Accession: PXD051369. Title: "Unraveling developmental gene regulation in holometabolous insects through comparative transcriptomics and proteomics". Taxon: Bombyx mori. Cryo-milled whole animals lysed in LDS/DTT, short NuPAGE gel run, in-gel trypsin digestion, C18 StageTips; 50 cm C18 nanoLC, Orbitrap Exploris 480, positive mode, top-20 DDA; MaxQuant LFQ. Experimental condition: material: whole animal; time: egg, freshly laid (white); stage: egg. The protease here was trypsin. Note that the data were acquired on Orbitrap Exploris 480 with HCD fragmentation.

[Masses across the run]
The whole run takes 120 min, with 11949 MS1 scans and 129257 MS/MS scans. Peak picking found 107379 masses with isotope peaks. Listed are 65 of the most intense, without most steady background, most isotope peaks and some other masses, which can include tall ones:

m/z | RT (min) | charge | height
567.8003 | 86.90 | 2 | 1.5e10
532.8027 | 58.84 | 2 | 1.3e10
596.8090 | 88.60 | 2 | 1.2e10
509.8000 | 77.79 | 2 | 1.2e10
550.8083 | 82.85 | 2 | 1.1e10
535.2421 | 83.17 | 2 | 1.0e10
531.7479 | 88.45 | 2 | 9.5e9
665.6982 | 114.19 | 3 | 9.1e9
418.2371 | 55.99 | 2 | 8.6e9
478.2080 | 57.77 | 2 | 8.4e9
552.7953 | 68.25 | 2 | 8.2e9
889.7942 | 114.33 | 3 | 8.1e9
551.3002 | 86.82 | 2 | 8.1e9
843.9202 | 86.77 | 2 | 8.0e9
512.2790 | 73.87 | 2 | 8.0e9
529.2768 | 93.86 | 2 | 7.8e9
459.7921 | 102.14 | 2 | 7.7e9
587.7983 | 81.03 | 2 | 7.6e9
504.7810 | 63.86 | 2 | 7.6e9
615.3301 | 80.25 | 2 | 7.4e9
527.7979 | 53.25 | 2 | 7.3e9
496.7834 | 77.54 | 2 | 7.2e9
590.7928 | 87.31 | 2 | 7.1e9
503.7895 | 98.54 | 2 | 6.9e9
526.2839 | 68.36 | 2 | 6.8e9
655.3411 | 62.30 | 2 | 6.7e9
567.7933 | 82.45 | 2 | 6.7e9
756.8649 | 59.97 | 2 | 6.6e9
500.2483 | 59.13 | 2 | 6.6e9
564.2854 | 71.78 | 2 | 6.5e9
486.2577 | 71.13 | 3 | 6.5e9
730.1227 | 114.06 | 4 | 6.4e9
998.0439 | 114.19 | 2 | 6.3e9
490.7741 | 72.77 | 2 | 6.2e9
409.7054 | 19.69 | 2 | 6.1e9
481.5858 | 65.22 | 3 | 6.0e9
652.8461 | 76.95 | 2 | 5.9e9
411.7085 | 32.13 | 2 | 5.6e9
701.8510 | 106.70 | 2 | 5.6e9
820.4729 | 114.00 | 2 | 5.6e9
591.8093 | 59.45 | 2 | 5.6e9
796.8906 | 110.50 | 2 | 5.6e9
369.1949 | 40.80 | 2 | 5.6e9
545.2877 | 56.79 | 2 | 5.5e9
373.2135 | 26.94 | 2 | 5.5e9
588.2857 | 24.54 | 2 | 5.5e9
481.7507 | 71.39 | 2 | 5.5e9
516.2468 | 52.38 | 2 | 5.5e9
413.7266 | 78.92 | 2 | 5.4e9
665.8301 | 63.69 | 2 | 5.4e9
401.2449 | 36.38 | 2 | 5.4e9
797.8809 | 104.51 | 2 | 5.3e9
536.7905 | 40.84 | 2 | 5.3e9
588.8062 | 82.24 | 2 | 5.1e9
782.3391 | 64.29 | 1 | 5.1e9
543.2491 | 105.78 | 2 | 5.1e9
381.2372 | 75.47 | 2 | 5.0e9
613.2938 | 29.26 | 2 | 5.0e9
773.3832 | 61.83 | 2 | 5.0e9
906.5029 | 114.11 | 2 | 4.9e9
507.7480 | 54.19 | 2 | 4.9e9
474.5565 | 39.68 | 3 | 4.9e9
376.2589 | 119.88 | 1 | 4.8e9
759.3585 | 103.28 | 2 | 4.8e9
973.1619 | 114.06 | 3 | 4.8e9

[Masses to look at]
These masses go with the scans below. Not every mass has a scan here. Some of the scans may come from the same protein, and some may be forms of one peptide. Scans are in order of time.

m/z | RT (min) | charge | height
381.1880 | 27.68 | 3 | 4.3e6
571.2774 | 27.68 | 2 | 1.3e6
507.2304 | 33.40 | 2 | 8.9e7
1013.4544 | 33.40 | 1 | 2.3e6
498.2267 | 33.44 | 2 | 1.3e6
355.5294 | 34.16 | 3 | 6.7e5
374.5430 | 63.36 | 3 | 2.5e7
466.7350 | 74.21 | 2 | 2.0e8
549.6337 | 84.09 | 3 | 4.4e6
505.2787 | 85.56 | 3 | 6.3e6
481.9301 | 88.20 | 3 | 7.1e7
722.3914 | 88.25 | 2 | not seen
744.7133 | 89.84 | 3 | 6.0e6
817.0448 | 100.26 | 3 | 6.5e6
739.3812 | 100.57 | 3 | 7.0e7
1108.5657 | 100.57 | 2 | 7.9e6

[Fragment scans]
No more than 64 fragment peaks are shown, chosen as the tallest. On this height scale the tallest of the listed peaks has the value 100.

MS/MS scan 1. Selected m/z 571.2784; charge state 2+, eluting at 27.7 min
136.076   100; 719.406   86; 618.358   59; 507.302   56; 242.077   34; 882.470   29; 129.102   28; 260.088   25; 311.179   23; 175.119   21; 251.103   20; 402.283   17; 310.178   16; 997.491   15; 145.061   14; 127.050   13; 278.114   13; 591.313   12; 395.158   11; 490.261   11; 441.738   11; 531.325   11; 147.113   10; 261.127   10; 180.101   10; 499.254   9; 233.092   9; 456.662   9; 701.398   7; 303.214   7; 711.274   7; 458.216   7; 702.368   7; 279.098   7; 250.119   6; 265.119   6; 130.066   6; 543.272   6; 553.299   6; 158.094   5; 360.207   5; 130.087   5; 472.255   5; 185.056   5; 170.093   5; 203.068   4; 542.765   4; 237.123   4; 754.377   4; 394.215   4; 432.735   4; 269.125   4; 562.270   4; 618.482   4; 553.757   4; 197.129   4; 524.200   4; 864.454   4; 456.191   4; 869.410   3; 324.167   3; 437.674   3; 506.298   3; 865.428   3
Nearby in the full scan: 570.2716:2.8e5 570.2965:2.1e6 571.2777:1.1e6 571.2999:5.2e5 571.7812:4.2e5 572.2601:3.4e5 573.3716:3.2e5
Assigned peaks: 136.076 is imm. Y, 719.406 is y6, 618.358 is y5, 242.077 is b3-H2O, 882.470 is y7, 129.102 is y1-H2O, 260.088 is b3, 251.103 is DY-CO internal, 402.283 is y3, 997.491 is y8, 145.061 is b2, 127.050 is b2-H2O, 441.738 is y7++, 531.325 is y4, 147.113 is y1, 499.254 is y8++, 701.398 is y6-H2O, 303.214 is y2, 279.098 is DY internal, 265.119 is YT internal, 360.207 is y6++, 130.087 is y1-NH3, 472.255 is SEVR internal, 185.056 is SD-H2O internal, 203.068 is SD internal, 542.765 is y9++, 237.123 is YT-CO internal, 432.735 is y7-H2O++, 562.270 is precursor-H2O++, 524.200 is b5, 864.454 is y7-H2O
Potential peptides:
  GSDYTSEVRK 99%

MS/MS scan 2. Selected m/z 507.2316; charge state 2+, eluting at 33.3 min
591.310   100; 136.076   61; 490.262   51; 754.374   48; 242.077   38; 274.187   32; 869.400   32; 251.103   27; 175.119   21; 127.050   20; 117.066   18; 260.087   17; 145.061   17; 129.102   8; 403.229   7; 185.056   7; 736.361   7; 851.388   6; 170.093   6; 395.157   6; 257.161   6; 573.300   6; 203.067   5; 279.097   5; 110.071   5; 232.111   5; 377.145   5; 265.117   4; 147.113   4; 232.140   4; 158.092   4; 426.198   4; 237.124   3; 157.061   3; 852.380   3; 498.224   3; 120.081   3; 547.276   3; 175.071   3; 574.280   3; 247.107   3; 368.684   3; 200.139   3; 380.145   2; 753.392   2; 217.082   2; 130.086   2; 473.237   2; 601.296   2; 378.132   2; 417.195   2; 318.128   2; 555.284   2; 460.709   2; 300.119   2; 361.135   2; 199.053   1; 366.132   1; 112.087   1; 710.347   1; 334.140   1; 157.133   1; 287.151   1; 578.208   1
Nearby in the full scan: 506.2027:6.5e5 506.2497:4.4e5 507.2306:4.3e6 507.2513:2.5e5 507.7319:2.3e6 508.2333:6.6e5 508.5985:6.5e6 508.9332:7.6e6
Relative to scan 1, this peptide measures about 128.09 Da lighter. Recurring here: that scan's b2 and b3. Shifted by that mass: that scan's y2 to 175.119 (y1 here), y3 to 274.187 (y2 here), y4 to 403.229 (y3 here), y5 to 490.262 (y4 here), y6 to 591.310 (y5 here).
Assigned peaks: 591.310 is y5, 136.076 is imm. Y, 490.262 is y4, 754.374 is y6, 242.077 is b3-H2O, 274.187 is y2, 869.400 is y7, 251.103 is DY-CO internal, 175.119 is y1, 127.050 is b2-H2O, 117.066 is a2, 260.087 is b3, 145.061 is b2, 403.229 is y3, 185.056 is SD-H2O internal, 736.361 is y6-H2O, 851.388 is y7-H2O, 257.161 is y2-NH3, 573.300 is y5-H2O, 203.067 is SD internal, 279.097 is DY internal, 265.117 is YT internal, 158.092 is y1-NH3, 426.198 is y7-H2O++, 237.124 is y4-NH3++, 852.380 is y7-NH3, 498.224 is precursor-H2O++, 175.071 is SD-CO internal, 574.280 is y5-NH3, 247.107 is YT-H2O internal, 368.684 is y6-H2O++, 380.145 is DYT internal, 217.082 is SE internal, 473.237 is y4-NH3, 417.195 is TSEV internal, 318.128 is TSE internal, 300.119 is TSE-H2O internal, 366.132 is SDY internal, 112.087 is imm. R-NH3, 287.151 is y5-H2O++
Potential peptides:
  GSDYTSEVR 99%

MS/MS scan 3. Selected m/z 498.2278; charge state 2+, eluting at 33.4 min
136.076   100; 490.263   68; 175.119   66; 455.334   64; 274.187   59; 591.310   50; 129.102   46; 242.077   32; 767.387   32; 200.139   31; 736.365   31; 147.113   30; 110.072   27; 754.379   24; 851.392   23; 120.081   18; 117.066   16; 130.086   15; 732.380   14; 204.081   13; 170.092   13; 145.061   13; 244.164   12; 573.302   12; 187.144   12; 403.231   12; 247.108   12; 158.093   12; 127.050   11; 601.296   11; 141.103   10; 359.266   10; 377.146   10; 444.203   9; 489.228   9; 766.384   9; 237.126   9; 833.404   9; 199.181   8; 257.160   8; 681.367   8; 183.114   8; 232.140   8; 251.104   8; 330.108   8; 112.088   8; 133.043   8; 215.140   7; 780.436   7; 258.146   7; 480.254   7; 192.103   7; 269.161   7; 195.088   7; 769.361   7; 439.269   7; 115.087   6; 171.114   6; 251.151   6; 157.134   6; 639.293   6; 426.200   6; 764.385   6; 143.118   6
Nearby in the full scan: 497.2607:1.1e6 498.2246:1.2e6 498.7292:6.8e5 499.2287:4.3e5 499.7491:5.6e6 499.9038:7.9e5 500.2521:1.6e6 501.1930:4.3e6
Relative to scan 2, the neutral mass is about 18.01 Da lighter. Recurring here: scan 2's b2, y1, y2, y3, y4, y5 and y6. Moved by the same mass: that scan's b3 to 242.077, y7 to 851.392.
Assigned peaks: 136.076 is imm. Y, 490.263 is y4, 175.119 is y1, 274.187 is y2, 591.310 is y5, 242.077 is b3, 736.365 is y6-H2O, 754.379 is y6, 851.392 is y7, 117.066 is a2, 145.061 is b2, 573.302 is y5-H2O, 403.231 is y3, 158.093 is y1-NH3, 127.050 is b2-H2O, 257.160 is y2-NH3, 112.088 is imm. R-NH3, 426.200 is y7++
Potential peptides:
  GSD[-18.0106]YTSEVR 75%
  GSDYT[-18.0106]SEVR 10%

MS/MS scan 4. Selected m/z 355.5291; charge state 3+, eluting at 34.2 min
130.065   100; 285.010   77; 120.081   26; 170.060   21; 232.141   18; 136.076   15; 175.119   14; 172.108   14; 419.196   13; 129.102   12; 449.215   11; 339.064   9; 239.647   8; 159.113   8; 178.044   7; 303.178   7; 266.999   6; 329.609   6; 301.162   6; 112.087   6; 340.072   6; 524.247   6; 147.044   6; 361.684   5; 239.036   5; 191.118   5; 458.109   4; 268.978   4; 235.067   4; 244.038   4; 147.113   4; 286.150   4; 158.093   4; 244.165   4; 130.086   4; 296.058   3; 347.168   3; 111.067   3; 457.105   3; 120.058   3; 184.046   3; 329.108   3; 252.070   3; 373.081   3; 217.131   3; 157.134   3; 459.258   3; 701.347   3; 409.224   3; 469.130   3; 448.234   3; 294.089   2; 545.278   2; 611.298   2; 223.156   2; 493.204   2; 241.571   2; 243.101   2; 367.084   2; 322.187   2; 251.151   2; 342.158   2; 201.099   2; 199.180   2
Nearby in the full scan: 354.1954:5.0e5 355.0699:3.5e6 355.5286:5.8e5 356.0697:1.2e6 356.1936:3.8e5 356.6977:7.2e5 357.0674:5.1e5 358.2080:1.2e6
Assigned peaks: no ion series assigned
Potential peptides: unidentified

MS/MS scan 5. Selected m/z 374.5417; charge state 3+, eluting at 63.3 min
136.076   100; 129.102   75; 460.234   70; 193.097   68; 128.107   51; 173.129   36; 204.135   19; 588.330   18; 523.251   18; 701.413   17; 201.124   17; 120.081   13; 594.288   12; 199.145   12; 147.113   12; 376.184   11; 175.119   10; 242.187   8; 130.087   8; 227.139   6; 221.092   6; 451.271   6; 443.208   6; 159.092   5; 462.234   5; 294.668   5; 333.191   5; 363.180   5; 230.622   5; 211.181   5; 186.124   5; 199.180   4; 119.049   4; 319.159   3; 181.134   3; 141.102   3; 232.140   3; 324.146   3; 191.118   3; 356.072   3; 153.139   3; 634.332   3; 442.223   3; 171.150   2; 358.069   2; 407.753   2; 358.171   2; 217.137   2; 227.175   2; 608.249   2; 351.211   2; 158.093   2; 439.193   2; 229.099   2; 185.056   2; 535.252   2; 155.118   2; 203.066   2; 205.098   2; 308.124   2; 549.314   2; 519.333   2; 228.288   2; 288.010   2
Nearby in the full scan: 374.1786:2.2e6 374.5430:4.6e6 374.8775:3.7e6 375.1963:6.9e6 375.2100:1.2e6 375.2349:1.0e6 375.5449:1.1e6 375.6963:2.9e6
Assigned peaks: 136.076 is imm. Y, 460.234 is y4, 193.097 is a2, 173.129 is SL-CO internal, 588.330 is y5, 701.413 is y6, 201.124 is SL internal, 175.119 is y1, 242.187 is LK internal, 221.092 is b2, 451.271 is y8++, 443.208 is y4-NH3, 294.668 is y5++, 363.180 is y3, 230.622 is y4++, 199.180 is LL-CO internal, 232.140 is y2, 442.223 is y4-H2O, 407.753 is y7++, 227.175 is LL internal, 351.211 is y6++, 158.093 is y1-NH3, 229.099 is PM internal, 308.124 is b3
Potential peptides:
  GYSLLKPMGR 99%

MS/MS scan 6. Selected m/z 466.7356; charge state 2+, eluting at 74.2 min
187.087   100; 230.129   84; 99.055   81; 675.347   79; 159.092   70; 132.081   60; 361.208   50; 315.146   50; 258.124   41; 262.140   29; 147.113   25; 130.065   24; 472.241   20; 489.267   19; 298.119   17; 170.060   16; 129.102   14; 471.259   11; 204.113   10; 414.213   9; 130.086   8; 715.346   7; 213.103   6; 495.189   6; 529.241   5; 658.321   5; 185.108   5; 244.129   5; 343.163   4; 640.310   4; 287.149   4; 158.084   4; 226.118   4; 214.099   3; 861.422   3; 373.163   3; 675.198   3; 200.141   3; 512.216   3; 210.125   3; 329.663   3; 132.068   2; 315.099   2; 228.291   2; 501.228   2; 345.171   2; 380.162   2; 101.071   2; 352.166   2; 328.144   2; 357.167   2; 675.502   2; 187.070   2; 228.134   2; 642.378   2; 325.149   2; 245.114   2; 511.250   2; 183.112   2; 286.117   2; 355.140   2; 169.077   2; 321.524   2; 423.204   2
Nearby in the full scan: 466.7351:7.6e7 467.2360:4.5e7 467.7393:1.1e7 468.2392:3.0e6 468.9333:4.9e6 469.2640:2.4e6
Assigned peaks: 230.129 is a2, 675.347 is y5, 159.092 is imm. W, 361.208 is y3, 315.146 is WQ internal, 258.124 is b2, 262.140 is y2, 147.113 is y1, 472.241 is y4-NH3, 489.267 is y4, 129.102 is y1-H2O, 471.259 is y4-H2O, 414.213 is WQV internal, 130.086 is y1-NH3, 529.241 is WQVD internal, 658.321 is y5-NH3, 244.129 is y2-H2O, 343.163 is QVD internal, 287.149 is WQ-CO internal, 861.422 is y6, 373.163 is WW internal, 200.141 is QV-CO internal, 329.663 is y5-NH3++, 501.228 is WWQ internal, 345.171 is WW-CO internal, 101.071 is imm. Q, 228.134 is QV internal, 245.114 is y2-NH3
Potential peptides:
  AWWQVDK 99%

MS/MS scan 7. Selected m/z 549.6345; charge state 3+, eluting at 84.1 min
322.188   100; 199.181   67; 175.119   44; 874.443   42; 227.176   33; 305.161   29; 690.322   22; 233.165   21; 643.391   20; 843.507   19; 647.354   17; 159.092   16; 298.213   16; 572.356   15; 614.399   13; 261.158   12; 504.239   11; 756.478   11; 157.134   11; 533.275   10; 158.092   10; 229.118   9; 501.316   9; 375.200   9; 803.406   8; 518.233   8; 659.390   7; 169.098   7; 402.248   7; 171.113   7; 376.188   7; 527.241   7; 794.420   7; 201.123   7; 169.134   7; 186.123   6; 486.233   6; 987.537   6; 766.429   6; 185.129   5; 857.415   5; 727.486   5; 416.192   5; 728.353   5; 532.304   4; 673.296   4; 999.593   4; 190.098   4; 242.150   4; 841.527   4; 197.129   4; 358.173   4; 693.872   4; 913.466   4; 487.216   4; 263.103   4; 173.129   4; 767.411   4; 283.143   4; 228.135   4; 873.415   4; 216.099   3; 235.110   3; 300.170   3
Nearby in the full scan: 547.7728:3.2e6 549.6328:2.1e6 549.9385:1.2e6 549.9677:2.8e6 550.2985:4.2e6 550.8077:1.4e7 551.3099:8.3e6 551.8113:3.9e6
Assigned peaks: 175.119 is y1, 233.165 is a2, 643.391 is y6, 843.507 is y8, 572.356 is y5, 261.158 is b2, 756.478 is y7, 158.092 is y1-NH3, 402.248 is y3, 376.188 is b3, 242.150 is LAG internal, 358.173 is b3-H2O, 693.872 is y12++, 487.216 is b4-H2O, 767.411 is y13++, 873.415 is b7-H2O
Potential peptides:
  LFDENK[+57.0215]SLAGLNLR 70%

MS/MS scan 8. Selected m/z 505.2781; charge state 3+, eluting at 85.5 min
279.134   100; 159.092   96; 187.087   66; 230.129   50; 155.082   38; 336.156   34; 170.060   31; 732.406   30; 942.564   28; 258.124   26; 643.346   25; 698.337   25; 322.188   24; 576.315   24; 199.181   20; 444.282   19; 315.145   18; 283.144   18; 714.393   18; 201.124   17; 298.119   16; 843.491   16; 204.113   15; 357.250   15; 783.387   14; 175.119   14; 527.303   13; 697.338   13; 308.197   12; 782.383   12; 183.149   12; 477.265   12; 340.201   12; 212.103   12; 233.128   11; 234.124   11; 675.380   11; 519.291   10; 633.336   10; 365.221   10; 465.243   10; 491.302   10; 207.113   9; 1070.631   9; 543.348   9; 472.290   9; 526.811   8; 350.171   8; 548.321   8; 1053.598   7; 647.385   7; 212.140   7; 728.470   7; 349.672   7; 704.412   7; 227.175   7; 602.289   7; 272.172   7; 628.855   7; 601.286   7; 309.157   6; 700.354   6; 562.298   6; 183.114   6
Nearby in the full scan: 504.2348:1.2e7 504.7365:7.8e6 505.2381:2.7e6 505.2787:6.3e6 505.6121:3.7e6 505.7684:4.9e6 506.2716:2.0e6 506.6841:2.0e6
Compared with scan 6, the neutral mass is about 581.36 Da heavier. Shared peaks include that scan's b2. Moved by the same mass: that scan's y1 to 728.470 (y6 here), y2 to 843.491 (y7 here), y3 to 942.564 (y8 here), y4 to 1070.631 (y9 here).
Assigned peaks: 159.092 is imm. W, 230.129 is a2, 942.564 is y8, 258.124 is b2, 444.282 is y4, 843.491 is y7, 357.250 is y3, 527.303 is y9-NH3++, 1070.631 is y9, 543.348 is y5, 526.811 is y9-H2O++, 1053.598 is y9-NH3, 728.470 is y6, 628.855 is y10++
Potential peptides:
  AWWQVDK[+57.0215]VSPIK 75%

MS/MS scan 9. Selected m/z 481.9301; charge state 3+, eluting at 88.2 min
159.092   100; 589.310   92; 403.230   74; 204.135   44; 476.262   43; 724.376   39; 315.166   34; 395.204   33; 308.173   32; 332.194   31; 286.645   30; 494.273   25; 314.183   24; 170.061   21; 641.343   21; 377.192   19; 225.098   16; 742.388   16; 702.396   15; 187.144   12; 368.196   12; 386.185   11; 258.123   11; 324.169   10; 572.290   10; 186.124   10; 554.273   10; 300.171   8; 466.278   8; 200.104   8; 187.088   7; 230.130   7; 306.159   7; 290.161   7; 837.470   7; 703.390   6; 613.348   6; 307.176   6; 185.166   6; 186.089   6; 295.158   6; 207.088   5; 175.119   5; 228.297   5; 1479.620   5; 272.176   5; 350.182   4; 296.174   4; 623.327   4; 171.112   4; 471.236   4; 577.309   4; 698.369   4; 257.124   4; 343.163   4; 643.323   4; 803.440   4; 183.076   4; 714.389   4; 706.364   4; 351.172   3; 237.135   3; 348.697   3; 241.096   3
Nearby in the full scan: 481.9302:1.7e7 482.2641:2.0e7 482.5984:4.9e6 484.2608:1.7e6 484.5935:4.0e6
Assigned peaks: 159.092 is imm. W, 589.310 is y5, 403.230 is y4, 204.135 is y2, 724.376 is b7-H2O, 315.166 is y3-NH3, 395.204 is b4, 308.173 is b3, 332.194 is y3, 286.645 is y5-NH3++, 494.273 is b5, 314.183 is y3-H2O, 641.343 is b6, 377.192 is b4-H2O, 225.098 is HS internal, 742.388 is b7, 702.396 is y6, 386.185 is WAQ internal, 258.123 is WA internal, 324.169 is VHS internal, 572.290 is y5-NH3, 186.124 is y2-H2O, 300.171 is LW internal, 466.278 is a5, 200.104 is AQ internal, 230.130 is WA-CO internal, 306.159 is VHS-H2O internal, 290.161 is b3-H2O, 837.470 is b8-H2O, 613.348 is a6, 186.089 is QG internal, 295.158 is y5++, 207.088 is HS-H2O internal, 272.176 is LW-CO internal, 623.327 is b6-H2O, 171.112 is b2, 471.236 is HSVF internal, 257.124 is AQG internal, 803.440 is y7, 237.135 is VH internal
Potential peptides:
  AVHSVFTLWAQGK 99%

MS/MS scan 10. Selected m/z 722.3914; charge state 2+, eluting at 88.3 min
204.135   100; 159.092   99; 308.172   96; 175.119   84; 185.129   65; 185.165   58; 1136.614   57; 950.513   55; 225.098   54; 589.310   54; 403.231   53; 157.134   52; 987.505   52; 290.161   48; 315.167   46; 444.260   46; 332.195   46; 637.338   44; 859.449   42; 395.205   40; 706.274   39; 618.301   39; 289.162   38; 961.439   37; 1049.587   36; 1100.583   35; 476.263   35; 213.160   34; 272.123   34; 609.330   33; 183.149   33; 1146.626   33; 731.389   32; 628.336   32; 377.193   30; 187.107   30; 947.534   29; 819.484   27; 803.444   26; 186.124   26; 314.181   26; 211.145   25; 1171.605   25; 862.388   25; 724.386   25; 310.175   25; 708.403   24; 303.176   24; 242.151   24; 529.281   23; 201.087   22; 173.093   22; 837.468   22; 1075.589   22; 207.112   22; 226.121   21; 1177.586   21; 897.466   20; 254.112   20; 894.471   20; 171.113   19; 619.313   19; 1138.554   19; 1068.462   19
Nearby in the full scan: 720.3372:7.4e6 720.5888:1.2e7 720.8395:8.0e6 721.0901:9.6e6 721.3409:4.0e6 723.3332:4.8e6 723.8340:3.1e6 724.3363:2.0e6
Same neutral mass as scan 9, at another charge and at about the same time. The peaks in common include that scan's b2, b3, b4, y2, y3, y4, y5 and y7.
Assigned peaks: 204.135 is y2, 159.092 is imm. W, 308.172 is b3, 1136.614 is y10, 950.513 is y8, 225.098 is HS internal, 589.310 is y5, 403.231 is y4, 290.161 is b3-H2O, 315.167 is y3-NH3, 332.195 is y3, 637.338 is y11++, 395.205 is b4, 1049.587 is y9, 476.263 is b5-H2O, 628.336 is y11-H2O++, 377.193 is b4-H2O, 187.107 is y2-NH3, 803.444 is y7, 186.124 is y2-H2O, 314.181 is y3-H2O, 724.386 is b7-H2O, 837.468 is b8-H2O, 171.113 is b2
Potential peptides:
  AVHSVFTLWAQGK 99%
Further peaks fit a co-eluting peptide: LAIAQQYLVPTAR [z=2] - 175.119 is y1, 185.129 is b2, 444.260 is y4, 947.534 is y8, 1075.589 is y9, 1146.626 is y10

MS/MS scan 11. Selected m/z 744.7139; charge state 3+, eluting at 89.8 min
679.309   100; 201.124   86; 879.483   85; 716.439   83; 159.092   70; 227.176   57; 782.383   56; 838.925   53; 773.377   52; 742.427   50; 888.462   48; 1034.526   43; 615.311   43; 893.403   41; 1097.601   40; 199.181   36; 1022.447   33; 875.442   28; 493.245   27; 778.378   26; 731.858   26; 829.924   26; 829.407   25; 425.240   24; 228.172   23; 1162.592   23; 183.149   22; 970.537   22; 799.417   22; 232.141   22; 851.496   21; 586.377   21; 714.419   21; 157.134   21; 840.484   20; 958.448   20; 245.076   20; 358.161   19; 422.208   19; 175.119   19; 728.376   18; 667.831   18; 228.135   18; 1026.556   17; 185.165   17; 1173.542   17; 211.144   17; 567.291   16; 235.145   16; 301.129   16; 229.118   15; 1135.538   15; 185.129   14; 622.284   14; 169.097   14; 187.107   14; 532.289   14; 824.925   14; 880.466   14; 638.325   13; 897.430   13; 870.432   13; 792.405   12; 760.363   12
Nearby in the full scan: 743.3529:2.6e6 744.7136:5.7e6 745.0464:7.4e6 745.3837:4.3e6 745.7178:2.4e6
Assigned peaks: 679.309 is y6, 159.092 is imm. W, 615.311 is y6-CH4SO, 893.403 is y8, 1097.601 is b10, 1022.447 is y9, 493.245 is y4, 778.378 is y7, 829.407 is y8-CH4SO, 425.240 is PIVD internal, 228.172 is b2, 840.484 is b8, 958.448 is y9-CH4SO, 358.161 is LED internal, 422.208 is y3, 1026.556 is b9, 211.144 is b2-NH3, 1135.538 is y10, 622.284 is y5, 760.363 is y7-H2O
Potential peptides:
  VKPIVDSTWALEDVGEAM[+15.9949]QK 99%

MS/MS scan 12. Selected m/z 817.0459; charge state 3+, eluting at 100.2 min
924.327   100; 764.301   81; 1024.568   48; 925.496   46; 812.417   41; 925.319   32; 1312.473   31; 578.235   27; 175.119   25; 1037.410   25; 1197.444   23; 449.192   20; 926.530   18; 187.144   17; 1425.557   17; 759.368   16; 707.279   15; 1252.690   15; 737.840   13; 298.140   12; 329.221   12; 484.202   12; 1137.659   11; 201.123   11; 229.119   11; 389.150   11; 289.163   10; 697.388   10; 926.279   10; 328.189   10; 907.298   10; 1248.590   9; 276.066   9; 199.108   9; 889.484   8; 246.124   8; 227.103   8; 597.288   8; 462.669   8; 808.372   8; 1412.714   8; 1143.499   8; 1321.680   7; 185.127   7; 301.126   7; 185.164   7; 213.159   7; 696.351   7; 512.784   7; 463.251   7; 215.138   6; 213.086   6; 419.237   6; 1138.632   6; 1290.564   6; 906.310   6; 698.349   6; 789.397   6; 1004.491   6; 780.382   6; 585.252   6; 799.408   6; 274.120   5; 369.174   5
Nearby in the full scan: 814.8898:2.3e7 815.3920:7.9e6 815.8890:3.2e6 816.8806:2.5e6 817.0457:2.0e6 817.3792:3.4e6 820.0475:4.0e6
Assigned peaks: 924.327 is y7, 764.301 is y6, 1024.568 is b10, 925.496 is b9, 812.417 is b8, 1312.473 is y10, 578.235 is y4, 175.119 is y1, 1037.410 is y8, 1197.444 is y9, 449.192 is y3, 1425.557 is y11, 707.279 is y5, 1252.690 is b12, 329.221 is b3, 484.202 is PDGVD internal, 1137.659 is b11, 201.123 is VT internal, 229.119 is DI internal, 389.150 is LDC[+57.0215] internal, 289.163 is y2, 697.388 is b7, 328.189 is VDI internal, 907.298 is y7-NH3, 276.066 is DC[+57.0215] internal, 199.108 is TP internal, 597.288 is PDGVDI internal, 462.669 is y7++, 1412.714 is b13, 185.164 is IV-CO internal, 213.159 is IV internal, 512.784 is b10++, 463.251 is b9++, 213.086 is PD internal, 906.310 is y7-H2O, 698.349 is b13-NH3++, 274.120 is C[+57.0215]L internal, 369.174 is PDGV internal
Potential peptides:
  KVTPDGVDIVLDC[+57.0215]LC[+57.0215]GEEC[+57.0215]NR 99%

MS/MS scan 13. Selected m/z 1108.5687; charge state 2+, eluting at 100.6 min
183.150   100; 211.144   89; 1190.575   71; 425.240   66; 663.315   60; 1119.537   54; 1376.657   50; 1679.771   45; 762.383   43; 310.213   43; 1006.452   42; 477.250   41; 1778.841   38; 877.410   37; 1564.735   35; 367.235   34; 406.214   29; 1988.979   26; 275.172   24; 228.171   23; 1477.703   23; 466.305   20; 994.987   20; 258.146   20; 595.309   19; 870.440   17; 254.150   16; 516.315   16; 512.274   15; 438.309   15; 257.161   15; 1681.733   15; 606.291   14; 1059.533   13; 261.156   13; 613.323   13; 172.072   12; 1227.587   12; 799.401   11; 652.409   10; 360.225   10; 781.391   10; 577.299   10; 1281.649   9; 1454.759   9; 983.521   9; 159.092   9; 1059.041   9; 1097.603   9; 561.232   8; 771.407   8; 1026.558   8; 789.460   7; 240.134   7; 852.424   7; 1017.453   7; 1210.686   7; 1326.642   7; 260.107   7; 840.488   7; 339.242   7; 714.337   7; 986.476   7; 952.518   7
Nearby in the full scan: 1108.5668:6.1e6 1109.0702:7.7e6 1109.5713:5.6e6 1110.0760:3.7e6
Compared with scan 11, this peptide measures about 16.00 Da lighter. Recurring here: scan 11's b2, b8, b9 and b10. Shifted by that mass: that scan's y3 to 406.214, y4 to 477.250, y5 to 606.291, y6 to 663.315, y7 to 762.383.
Assigned peaks: 211.144 is b2-NH3, 1190.575 is y11, 425.240 is PIVD internal, 663.315 is y6, 1119.537 is y10, 1376.657 is y12, 1679.771 is y15, 762.383 is y7, 310.213 is PIV internal, 1006.452 is y9, 477.250 is y4, 1778.841 is y16, 877.410 is y8, 1564.735 is y14, 406.214 is y3, 1988.979 is y18, 275.172 is y2, 228.171 is b2, 1477.703 is y13, 994.987 is y18++, 258.146 is y2-NH3, 870.440 is b16++, 512.274 is PIVDS internal, 438.309 is b4, 257.161 is y2-H2O, 606.291 is y5, 613.323 is PIVDST internal, 652.409 is b6, 1454.759 is b13, 159.092 is imm. W, 1059.041 is y19++, 1097.603 is b10, 1026.558 is b9, 1210.686 is b11, 260.107 is MQ internal, 840.488 is b8, 339.242 is KPI internal, 986.476 is y18-NH3++
Potential peptides:
  VKPIVDSTWALEDVGEAMQK 99%

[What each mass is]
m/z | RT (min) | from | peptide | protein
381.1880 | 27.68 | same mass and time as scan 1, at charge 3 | GSDYTSEVRK | Enoyl reductase (ER) domain-containing protein (A0A8R2C9J6)
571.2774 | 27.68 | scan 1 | GSDYTSEVRK | Enoyl reductase (ER) domain-containing protein (A0A8R2C9J6)
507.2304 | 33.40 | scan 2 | GSDYTSEVR | Enoyl reductase (ER) domain-containing protein (A0A8R2C9J6)
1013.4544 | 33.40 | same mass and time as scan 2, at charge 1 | GSDYTSEVR | Enoyl reductase (ER) domain-containing protein (A0A8R2C9J6)
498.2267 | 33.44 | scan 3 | GSD[-18.0106]YTSEVR (site uncertain) | Enoyl reductase (ER) domain-containing protein (A0A8R2C9J6)
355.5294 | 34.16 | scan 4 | no label | -
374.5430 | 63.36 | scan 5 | GYSLLKPMGR | Enoyl reductase (ER) domain-containing protein (A0A8R2C9J6)
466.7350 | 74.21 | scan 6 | AWWQVDK | Enoyl reductase (ER) domain-containing protein (A0A8R2C9J6)
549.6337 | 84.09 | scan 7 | LFDENK[+57.0215]SLAGLNLR (uncertain) | Enoyl reductase (ER) domain-containing protein (A0A8R2C9J6), if the peptide is right
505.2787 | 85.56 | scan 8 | AWWQVDK[+57.0215]VSPIK (uncertain) | Enoyl reductase (ER) domain-containing protein (A0A8R2C9J6), if the peptide is right
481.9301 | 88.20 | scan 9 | AVHSVFTLWAQGK | Enoyl reductase (ER) domain-containing protein (A0A8R2C9J6)
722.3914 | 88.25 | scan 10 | AVHSVFTLWAQGK | Enoyl reductase (ER) domain-containing protein (A0A8R2C9J6)
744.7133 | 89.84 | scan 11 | VKPIVDSTWALEDVGEAM[+15.9949]QK | Enoyl reductase (ER) domain-containing protein (A0A8R2C9J6)
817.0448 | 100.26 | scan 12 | KVTPDGVDIVLDC[+57.0215]LC[+57.0215]GEEC[+57.0215]NR | Enoyl reductase (ER) domain-containing protein (A0A8R2C9J6)
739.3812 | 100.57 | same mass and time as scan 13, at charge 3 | VKPIVDSTWALEDVGEAMQK | Enoyl reductase (ER) domain-containing protein (A0A8R2C9J6)
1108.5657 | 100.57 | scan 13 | VKPIVDSTWALEDVGEAMQK | Enoyl reductase (ER) domain-containing protein (A0A8R2C9J6)

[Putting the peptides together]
- Scans 1, 2, 3, 5, 6, 9, 10, 11, 12 and 13: 7 peptides of Enoyl reductase (ER) domain-containing protein (100101183, A0A8R2C9J6). These scans cover residues 241-280, 303-309 and 343-375 of its 460 residues. Scans 7 and 8 may belong here too.